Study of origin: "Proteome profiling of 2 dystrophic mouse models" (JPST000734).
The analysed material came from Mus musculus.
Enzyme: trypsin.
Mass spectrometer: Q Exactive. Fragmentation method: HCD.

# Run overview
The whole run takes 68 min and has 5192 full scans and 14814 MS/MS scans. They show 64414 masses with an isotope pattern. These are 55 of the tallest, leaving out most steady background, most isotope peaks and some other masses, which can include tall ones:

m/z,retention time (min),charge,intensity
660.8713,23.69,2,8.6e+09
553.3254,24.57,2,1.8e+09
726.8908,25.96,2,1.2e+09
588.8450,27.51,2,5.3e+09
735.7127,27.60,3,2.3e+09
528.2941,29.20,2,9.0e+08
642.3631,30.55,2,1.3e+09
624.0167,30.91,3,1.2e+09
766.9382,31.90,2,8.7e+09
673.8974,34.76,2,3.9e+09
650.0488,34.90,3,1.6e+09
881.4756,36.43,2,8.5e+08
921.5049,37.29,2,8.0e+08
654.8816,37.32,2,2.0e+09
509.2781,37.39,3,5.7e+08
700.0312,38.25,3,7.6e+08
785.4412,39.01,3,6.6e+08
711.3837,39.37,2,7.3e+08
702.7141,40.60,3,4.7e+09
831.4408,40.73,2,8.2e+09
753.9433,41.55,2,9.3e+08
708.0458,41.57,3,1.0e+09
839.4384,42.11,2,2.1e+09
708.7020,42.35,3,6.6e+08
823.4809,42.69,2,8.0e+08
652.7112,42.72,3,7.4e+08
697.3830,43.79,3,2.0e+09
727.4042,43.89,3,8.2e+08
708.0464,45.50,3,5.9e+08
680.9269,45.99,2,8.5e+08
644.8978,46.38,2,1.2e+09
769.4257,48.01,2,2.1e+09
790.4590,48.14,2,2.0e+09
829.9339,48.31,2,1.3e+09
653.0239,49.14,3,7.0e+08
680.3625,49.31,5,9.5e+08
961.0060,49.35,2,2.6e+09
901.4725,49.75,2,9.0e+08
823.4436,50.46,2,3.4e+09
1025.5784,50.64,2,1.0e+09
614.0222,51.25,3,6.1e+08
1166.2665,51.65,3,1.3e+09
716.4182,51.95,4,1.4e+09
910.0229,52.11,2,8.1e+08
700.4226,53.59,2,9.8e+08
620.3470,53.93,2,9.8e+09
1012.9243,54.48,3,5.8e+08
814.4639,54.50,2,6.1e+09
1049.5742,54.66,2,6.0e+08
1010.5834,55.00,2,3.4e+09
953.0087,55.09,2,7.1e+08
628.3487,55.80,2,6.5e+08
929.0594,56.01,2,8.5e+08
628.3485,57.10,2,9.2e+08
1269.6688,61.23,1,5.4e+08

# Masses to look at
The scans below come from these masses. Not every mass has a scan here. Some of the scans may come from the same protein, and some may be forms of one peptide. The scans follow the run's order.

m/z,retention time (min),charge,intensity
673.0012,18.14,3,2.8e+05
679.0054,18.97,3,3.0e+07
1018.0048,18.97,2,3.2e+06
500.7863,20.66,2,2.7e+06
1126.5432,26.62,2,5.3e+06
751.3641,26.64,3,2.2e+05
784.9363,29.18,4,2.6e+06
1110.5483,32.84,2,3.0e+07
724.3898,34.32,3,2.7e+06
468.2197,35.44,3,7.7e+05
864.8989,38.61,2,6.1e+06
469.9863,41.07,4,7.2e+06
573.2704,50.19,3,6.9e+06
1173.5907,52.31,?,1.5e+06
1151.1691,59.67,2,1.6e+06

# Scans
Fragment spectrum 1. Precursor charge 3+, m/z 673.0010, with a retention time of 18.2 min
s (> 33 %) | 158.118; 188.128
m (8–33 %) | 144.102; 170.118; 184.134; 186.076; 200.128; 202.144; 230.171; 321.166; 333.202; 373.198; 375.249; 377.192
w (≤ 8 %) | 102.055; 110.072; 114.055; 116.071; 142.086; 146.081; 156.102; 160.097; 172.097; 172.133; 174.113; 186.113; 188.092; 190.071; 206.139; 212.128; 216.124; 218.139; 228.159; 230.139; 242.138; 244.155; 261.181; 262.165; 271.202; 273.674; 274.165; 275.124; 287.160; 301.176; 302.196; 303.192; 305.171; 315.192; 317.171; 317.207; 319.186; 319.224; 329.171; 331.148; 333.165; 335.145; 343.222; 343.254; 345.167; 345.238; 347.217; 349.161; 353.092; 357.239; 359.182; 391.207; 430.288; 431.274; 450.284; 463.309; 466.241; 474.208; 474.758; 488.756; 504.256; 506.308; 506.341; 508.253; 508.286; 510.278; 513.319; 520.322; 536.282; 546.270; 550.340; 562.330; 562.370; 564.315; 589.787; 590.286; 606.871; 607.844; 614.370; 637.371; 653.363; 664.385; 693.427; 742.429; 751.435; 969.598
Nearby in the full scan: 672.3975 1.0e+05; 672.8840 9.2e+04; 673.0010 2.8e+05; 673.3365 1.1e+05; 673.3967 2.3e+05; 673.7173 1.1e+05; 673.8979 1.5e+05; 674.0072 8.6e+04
Suggested sequence: [TMT6plex]-LSPSQD[Dehydrated]HDSSDSSSK[TMT6plex]
Match probability: 0.30
Could also be: [TMT6plex]-LSPSQDHD[Dehydrated]SSDSSSK[TMT6plex] (0.10)
Peaks accounted for (best match): 110.072 imm H, 230.171 tag ion, 319.186 y(4)(2+), 343.254 b(1), 430.288 b(2), 463.309 y(2), 488.756 b(7)(2+), 546.270 b(8)(2+), 550.340 y(3), 589.787 b(9)(2+), 590.286 b(9)(2+) M+1, 614.370 b(4), 637.371 y(4), 742.429 b(5)

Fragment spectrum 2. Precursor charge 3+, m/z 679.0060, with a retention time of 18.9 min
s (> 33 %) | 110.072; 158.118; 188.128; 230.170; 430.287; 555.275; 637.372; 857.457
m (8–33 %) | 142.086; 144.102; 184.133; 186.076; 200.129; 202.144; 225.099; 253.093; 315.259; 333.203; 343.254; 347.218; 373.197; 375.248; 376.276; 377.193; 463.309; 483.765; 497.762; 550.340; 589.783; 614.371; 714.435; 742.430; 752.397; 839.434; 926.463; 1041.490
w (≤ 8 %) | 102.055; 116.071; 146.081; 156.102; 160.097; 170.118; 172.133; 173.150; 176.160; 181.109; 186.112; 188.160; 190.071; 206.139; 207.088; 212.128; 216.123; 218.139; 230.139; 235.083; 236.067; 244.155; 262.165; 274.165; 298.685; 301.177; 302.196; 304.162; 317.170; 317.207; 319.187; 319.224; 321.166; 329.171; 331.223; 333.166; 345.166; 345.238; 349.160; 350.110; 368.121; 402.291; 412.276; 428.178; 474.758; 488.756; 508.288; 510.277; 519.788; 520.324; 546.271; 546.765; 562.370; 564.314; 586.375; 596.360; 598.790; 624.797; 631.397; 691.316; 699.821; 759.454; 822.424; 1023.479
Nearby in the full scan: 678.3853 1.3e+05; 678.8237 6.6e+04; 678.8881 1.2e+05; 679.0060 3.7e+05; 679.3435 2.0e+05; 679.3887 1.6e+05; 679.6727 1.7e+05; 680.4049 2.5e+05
Suggested sequence: [TMT6plex]-LSPSQDHDSSDSSSK[TMT6plex]
Match probability: 0.99
Could also be: -
Peaks accounted for: 110.072 imm H, 225.099 internal DH-CO, 230.170 tag ion, 253.093 internal DH, 315.259 a(1), 319.187 y(4)(2+), 343.254 b(1), 368.121 internal DHD, 376.276 y(1), 402.291 a(2), 412.276 b(2)-H2O, 428.178 internal PSQD, 430.287 b(2), 463.309 y(2), 488.756 b(7)-H2O(2+), 497.762 b(7)(2+), 546.271 b(8)-H2O(2+), 546.765 b(8)-NH3(2+), 550.340 y(3), 555.275 b(8)(2+), 586.375 a(4), 589.783 y(9)(2+), 596.360 b(4)-H2O, 598.790 b(9)(2+), 614.371 b(4), 637.372 y(4), 699.821 b(11)(2+), 714.435 a(5), 742.430 b(5), 752.397 y(5), 839.434 y(6), 857.457 b(6), 926.463 y(7), 1023.479 y(8)-H2O, 1041.490 y(8)

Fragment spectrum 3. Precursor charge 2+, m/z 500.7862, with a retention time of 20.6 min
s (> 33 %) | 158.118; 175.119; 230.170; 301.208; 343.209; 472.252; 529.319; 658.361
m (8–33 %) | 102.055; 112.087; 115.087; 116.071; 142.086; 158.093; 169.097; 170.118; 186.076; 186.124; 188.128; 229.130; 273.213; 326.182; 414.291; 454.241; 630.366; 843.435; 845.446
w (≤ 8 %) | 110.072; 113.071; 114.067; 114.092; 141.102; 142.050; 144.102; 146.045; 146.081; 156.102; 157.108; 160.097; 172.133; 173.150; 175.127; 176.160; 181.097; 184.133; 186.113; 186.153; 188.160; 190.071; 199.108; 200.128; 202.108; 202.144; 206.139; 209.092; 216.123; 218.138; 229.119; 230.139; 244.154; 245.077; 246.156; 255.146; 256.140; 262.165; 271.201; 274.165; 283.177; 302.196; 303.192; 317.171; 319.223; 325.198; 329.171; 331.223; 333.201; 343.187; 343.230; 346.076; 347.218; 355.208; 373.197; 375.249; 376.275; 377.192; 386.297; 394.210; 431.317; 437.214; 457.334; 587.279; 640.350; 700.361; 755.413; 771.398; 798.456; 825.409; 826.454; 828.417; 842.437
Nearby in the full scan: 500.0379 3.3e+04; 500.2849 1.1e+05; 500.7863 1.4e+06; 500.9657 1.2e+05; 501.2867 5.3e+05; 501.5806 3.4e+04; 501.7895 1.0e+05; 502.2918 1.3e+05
Suggested sequence: [TMT6plex]-ALDEPAR
Match probability: 0.99
Could also be: -
Peaks accounted for: 102.055 imm E, 112.087 imm R-NH3, 141.102 internal PA-CO, 157.108 y(1)-H2O, 158.093 y(1)-NH3, 169.097 internal PA, 175.119 y(1), 229.119 internal LD, 229.130 y(2)-NH3, 230.170 tag ion, 245.077 internal DE, 246.156 y(2), 273.213 a(1), 301.208 b(1), 325.198 y(3)-H2O, 326.182 y(3)-NH3, 343.209 y(3), 386.297 a(2), 414.291 b(2), 454.241 y(4)-H2O, 472.252 y(4), 529.319 b(3), 587.279 y(5), 630.366 a(4), 640.350 b(4)-H2O, 658.361 b(4), 700.361 y(6), 755.413 b(5), 798.456 a(6), 826.454 b(6)

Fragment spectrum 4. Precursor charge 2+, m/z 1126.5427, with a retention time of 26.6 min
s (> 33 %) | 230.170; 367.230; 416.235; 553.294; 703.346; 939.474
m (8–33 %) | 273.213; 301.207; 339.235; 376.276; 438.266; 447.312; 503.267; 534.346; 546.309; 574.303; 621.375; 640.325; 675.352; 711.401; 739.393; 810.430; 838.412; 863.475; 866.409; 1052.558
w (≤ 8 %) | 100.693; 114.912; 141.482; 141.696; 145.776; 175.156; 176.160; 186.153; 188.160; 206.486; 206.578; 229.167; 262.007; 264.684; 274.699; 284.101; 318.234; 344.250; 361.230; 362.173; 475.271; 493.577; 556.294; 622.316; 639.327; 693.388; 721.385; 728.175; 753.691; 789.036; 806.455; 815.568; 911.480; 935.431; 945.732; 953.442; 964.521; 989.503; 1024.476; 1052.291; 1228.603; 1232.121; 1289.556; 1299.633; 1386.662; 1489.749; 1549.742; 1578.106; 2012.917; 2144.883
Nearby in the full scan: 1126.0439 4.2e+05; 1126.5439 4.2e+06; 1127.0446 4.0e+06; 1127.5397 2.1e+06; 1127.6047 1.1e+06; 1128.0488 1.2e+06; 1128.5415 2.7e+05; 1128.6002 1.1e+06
Suggested sequence: [TMT6plex]-ADSAEYSAM[Dioxidation]TTGGQSSAK[TMT6plex]
Match probability: 0.90
Could also be: -
Peaks accounted for: 230.170 tag ion, 273.213 a(1), 301.207 b(1), 376.276 y(1), 416.235 b(2), 447.312 y(2), 475.271 a(3), 503.267 b(3), 534.346 y(3), 546.309 a(4), 556.294 b(4)-H2O, 574.303 b(4), 621.375 y(4), 675.352 a(5), 703.346 b(5), 806.455 y(6), 838.412 a(6), 863.475 y(7), 866.409 b(6), 935.431 b(7)-H2O, 953.442 b(7), 964.521 y(8), 1024.476 b(8), 1228.603 y(10), 1299.633 y(11), 1386.662 y(12), 1549.742 y(13)

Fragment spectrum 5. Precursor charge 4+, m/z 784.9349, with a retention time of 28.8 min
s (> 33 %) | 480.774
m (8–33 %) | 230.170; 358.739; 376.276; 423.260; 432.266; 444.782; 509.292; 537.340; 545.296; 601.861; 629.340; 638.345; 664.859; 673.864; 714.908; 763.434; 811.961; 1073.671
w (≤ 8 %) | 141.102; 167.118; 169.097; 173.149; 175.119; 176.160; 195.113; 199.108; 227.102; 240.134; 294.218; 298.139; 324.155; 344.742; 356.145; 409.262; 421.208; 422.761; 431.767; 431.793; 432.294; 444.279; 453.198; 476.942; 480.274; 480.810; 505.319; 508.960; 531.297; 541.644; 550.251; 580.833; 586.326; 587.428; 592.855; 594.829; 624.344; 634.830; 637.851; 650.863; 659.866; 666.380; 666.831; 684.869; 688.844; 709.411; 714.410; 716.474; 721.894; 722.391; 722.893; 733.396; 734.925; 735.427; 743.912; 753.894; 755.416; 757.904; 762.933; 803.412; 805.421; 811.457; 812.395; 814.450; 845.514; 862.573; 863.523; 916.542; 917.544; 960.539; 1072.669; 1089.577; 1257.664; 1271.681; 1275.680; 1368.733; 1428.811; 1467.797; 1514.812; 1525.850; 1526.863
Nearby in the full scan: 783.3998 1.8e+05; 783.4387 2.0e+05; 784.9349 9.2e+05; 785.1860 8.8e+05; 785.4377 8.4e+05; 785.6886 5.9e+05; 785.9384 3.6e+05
Suggested sequence: [TMT6plex]-K[TMT6plex]EEN[Deamidated]EVSAPAPPPEEPNK[TMT6plex]EK[TMT6plex]
Match probability: 0.99
Could also be: -
Peaks accounted for: 141.102 internal AP-CO, 167.118 internal PP-CO, 169.097 internal AP, 195.113 internal PP, 199.108 internal PE-CO, 227.102 internal PE, 230.170 tag ion, 240.134 internal APA, 294.218 b(1)(2+), 324.155 internal PPE, 356.145 internal PEE, 358.739 b(2)(2+), 376.276 y(1), 421.208 internal PPPE, 423.260 b(3)(2+), 431.793 y(3)(2+), 453.198 internal PPEE, 476.942 y(8)(3+), 480.774 b(4)(2+), 505.319 y(2), 509.292 y(9)(3+), 537.340 y(5)(2+), 541.644 y(10)(3+), 545.296 b(5)(2+), 550.251 internal PPPEE, 587.428 b(1), 592.855 y(6)-H2O(2+), 594.829 b(6)(2+), 601.861 y(6)(2+), 629.340 b(7)-H2O(2+), 638.345 b(7)(2+), 664.859 b(8)-H2O(2+), 666.380 y(7)(2+), 673.864 b(8)(2+), 714.908 y(8)(2+), 716.474 b(2), 722.391 b(9)(2+), 722.893 b(9)(2+) M+1, 757.904 b(10)(2+), 763.434 y(9)(2+), 811.961 y(10)(2+), 845.514 b(3), 862.573 y(3), 960.539 b(4), 1073.671 y(5), 1089.577 b(5), 1257.664 b(7)-H2O, 1275.680 b(7), 1428.811 y(8), 1514.812 b(10), 1525.850 y(9), 1526.863 y(9) M+1

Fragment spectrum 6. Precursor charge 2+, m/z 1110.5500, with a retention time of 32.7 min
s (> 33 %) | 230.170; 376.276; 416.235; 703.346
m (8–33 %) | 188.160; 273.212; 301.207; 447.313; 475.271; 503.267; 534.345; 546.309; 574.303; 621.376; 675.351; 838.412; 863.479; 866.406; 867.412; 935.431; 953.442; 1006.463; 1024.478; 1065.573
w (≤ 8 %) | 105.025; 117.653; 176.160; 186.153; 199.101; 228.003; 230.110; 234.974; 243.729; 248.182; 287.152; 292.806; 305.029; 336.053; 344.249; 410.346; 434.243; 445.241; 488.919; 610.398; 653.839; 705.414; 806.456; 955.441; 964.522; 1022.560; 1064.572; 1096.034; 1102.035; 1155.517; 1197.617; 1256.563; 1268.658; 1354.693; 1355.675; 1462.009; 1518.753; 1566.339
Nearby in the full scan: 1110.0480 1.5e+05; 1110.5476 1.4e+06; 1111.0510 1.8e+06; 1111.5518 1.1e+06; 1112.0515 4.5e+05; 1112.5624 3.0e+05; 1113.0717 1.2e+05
Relative to scan 4, the neutral mass is about 31.99 Da lighter. The peaks in common include that scan's b(8), y(1), y(2), y(3), y(4), y(6), y(7) and y(8). Shifted by that mass: that scan's y(12) to 1354.693.
Suggested sequence: [TMT6plex]-ADSAEYSAMTTGGQSSAK[TMT6plex]
Match probability: 0.99
Could also be: -
Peaks accounted for: 230.170 tag ion, 273.212 a(1), 301.207 b(1), 376.276 y(1), 416.235 b(2), 447.313 y(2), 475.271 a(3), 503.267 b(3), 534.345 y(3), 546.309 a(4), 574.303 b(4), 621.376 y(4), 675.351 a(5), 703.346 b(5), 806.456 y(6), 838.412 a(6), 863.479 y(7), 866.406 b(6), 867.412 b(6) M+1, 935.431 b(7)-H2O, 953.442 b(7), 964.522 y(8), 1006.463 b(8)-H2O, 1024.478 b(8), 1065.573 y(9), 1102.035 precursor-NH3(2+), 1155.517 b(9), 1256.563 b(10), 1354.693 y(12)

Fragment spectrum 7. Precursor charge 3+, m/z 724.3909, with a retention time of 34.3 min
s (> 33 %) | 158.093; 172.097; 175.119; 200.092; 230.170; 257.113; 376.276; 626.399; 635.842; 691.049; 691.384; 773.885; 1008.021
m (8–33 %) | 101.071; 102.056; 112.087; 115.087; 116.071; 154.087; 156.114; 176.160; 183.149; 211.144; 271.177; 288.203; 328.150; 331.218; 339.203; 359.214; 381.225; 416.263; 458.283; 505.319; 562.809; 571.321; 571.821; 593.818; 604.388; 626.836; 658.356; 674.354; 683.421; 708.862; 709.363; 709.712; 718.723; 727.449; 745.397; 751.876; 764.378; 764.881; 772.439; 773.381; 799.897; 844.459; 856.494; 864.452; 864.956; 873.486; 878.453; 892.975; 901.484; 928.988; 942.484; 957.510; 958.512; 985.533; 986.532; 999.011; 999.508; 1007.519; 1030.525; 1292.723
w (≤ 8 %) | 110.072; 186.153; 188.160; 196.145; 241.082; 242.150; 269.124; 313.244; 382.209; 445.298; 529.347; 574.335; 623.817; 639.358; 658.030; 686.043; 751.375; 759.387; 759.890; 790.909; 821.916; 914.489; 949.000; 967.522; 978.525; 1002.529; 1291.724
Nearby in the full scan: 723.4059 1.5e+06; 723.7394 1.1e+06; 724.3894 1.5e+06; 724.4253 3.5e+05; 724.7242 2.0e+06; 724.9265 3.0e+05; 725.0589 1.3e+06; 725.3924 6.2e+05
Suggested sequence: [TMT6plex]-VGASK[Succinyl]EEREETPIQLR
Match probability: 0.85
Could also be: -
Peaks accounted for: 101.071 imm Q, 102.056 imm E, 112.087 imm R-NH3, 158.093 y(1)-NH3, 175.119 y(1), 230.170 tag ion, 271.177 y(2)-NH3, 288.203 y(2), 328.150 internal ETP, 339.203 internal PIQ, 416.263 y(3), 529.347 y(4), 562.809 y(9)-NH3(2+), 571.321 y(9)(2+), 571.821 y(9)(2+) M+1, 593.818 b(8)(2+), 626.399 y(5), 626.836 y(10)-H2O(2+), 635.842 y(10)(2+), 727.449 y(6), 764.378 b(11)-H2O(2+), 764.881 b(11)-H2O(2+) M+1, 772.439 b(5), 773.381 b(11)(2+), 821.916 b(12)(2+), 856.494 y(7), 873.486 a(6), 878.453 b(13)(2+), 901.484 b(6), 942.484 b(14)(2+), 967.522 y(8)-H2O, 985.533 y(8), 986.532 y(8) M+1, 1002.529 a(7), 1030.525 b(7)

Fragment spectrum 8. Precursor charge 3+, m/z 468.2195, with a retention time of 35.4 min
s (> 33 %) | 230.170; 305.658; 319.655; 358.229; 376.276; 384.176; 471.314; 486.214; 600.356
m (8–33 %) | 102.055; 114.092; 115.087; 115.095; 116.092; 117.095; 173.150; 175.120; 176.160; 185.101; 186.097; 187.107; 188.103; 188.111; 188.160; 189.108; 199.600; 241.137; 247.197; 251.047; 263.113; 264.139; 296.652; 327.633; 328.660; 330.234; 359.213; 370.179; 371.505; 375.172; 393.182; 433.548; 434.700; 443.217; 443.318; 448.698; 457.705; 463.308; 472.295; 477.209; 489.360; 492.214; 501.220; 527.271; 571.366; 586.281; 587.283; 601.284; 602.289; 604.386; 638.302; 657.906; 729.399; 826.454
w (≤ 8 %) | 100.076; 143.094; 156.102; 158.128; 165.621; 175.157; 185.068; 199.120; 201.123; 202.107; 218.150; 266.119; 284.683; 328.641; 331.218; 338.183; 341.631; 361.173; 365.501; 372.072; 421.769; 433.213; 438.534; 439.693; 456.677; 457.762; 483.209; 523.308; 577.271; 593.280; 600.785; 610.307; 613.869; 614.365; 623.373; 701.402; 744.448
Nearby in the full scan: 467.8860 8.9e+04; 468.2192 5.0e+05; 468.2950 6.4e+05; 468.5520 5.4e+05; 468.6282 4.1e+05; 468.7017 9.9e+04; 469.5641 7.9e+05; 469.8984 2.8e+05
Suggested sequence: unknown

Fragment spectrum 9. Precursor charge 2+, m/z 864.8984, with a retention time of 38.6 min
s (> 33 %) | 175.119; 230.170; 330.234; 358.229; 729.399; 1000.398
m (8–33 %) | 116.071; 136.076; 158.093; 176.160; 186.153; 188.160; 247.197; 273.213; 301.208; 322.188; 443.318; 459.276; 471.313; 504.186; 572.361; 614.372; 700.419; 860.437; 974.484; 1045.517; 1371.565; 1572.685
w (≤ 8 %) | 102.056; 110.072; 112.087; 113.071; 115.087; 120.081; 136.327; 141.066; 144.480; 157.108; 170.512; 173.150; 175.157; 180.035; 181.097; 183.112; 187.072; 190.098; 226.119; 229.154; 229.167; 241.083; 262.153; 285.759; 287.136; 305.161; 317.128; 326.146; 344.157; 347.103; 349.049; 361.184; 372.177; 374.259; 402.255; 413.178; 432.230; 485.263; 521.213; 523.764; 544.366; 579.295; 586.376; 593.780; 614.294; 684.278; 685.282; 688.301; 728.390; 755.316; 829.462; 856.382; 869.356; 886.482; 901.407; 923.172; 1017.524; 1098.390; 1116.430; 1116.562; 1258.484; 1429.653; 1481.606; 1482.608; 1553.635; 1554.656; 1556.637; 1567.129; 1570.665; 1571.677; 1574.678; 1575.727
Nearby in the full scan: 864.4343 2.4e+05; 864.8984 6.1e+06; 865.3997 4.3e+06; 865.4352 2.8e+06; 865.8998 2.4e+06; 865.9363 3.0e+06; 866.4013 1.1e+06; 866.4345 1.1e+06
Suggested sequence: [TMT6plex]-QLE[Methyl]DMNAYC[Carbamidomethyl]GER
Match probability: 0.90
Could also be: -
Peaks accounted for: 102.056 imm E, 112.087 imm R-NH3, 136.076 imm Y, 157.108 y(1)-H2O, 158.093 y(1)-NH3, 175.119 y(1), 187.072 internal GE, 230.170 tag ion, 287.136 y(2)-NH3, 317.128 internal MNA, 330.234 a(1), 344.157 y(3)-NH3, 347.103 internal C[Carbamidomethyl]GE, 358.229 b(1), 361.184 y(3), 372.177 internal LE[Methyl]D, 443.318 a(2), 471.313 b(2), 504.186 y(4)-NH3, 521.213 y(4), 586.376 a(3), 614.372 b(3), 684.278 y(5), 729.399 b(4), 755.316 y(6), 856.382 precursor-NH3(2+), 860.437 b(5), 869.356 y(7), 974.484 b(6), 1000.398 y(8), 1017.524 a(7), 1045.517 b(7), 1098.390 y(9)-NH3, 1258.484 y(10), 1371.565 y(11)

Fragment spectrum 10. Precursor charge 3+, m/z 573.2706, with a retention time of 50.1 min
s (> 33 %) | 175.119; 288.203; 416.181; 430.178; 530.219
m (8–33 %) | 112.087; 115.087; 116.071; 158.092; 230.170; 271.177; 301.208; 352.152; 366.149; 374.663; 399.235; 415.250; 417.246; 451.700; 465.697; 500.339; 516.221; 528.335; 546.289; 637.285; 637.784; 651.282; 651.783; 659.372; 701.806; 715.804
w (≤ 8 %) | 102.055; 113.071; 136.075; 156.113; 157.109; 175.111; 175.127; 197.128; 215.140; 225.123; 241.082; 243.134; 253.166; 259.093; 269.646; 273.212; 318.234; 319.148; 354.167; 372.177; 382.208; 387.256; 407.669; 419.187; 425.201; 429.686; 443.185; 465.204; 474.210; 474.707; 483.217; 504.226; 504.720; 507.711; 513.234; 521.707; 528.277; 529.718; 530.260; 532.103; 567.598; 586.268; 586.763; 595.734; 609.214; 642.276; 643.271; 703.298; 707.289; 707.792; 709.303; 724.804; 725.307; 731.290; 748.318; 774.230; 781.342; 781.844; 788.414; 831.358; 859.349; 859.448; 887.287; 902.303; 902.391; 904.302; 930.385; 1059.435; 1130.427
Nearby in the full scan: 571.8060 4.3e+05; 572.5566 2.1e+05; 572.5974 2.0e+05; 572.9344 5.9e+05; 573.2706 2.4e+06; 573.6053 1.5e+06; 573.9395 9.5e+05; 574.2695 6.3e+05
Suggested sequence: unassigned

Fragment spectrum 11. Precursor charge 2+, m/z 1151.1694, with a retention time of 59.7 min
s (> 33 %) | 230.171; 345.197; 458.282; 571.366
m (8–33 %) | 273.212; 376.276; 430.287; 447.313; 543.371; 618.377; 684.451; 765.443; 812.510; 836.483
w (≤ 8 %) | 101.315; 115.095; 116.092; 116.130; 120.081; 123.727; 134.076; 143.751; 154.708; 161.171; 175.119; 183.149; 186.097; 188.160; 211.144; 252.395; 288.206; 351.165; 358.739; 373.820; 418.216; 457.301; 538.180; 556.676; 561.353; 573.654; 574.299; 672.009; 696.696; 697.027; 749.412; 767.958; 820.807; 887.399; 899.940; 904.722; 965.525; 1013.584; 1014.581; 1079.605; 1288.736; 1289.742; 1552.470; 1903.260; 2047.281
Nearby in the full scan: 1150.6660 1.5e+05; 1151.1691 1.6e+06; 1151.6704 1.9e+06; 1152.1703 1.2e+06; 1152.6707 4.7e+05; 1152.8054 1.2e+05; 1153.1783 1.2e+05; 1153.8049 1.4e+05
Suggested sequence: [TMT6plex]-DIILQSNPLLEAFGNAK[TMT6plex]
Match probability: 0.99
Could also be: -
Peaks accounted for: 120.081 imm F, 183.149 internal PL-CO, 211.144 internal PL, 230.171 tag ion, 345.197 b(1), 376.276 y(1), 430.287 a(2), 447.313 y(2), 458.282 b(2), 543.371 a(3), 561.353 y(3), 571.366 b(3), 618.377 y(4), 684.451 b(4), 765.443 y(5), 812.510 b(5), 836.483 y(6), 965.525 y(7), 1013.584 b(7), 1014.581 b(7) M+1, 1288.736 y(10), 1289.742 y(10) M+1

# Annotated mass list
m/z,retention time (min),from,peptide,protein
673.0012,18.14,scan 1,[TMT6plex]-LSPSQD[Dehydrated]HDSSDSSSK[TMT6plex] (only a guess),"Speg, if the peptide is right"
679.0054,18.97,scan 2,[TMT6plex]-LSPSQDHDSSDSSSK[TMT6plex],Speg
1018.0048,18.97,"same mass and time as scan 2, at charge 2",[TMT6plex]-LSPSQDHDSSDSSSK[TMT6plex],Speg
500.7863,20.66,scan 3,[TMT6plex]-ALDEPAR,Mlip
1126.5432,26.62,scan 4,[TMT6plex]-ADSAEYSAM[Dioxidation]TTGGQSSAK[TMT6plex],Mybpc1
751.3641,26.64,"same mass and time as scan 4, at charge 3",[TMT6plex]-ADSAEYSAM[Dioxidation]TTGGQSSAK[TMT6plex],Mybpc1
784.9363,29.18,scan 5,[TMT6plex]-K[TMT6plex]EEN[Deamidated]EVSAPAPPPEEPNK[TMT6plex]EK[TMT6plex],Mybpc1
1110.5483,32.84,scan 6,[TMT6plex]-ADSAEYSAMTTGGQSSAK[TMT6plex],Mybpc1
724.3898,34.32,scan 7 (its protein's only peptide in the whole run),[TMT6plex]-VGASK[Succinyl]EEREETPIQLR,Tcap (rests on one peptide)
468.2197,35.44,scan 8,unknown,-
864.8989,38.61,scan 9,[TMT6plex]-QLE[Methyl]DMNAYC[Carbamidomethyl]GER,Mybpc1
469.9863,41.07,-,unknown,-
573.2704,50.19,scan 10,unknown,-
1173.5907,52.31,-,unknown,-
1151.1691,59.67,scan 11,[TMT6plex]-DIILQSNPLLEAFGNAK[TMT6plex],Myo1f (or a close relative)

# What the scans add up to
- Scans 4, 5, 6 and 9: 3 peptides of Myosin-binding protein C, slow-type (Mybpc1, Q6P6L5). These scans cover residues 7-26, 348-359 and 409-426 of its 1124 residues.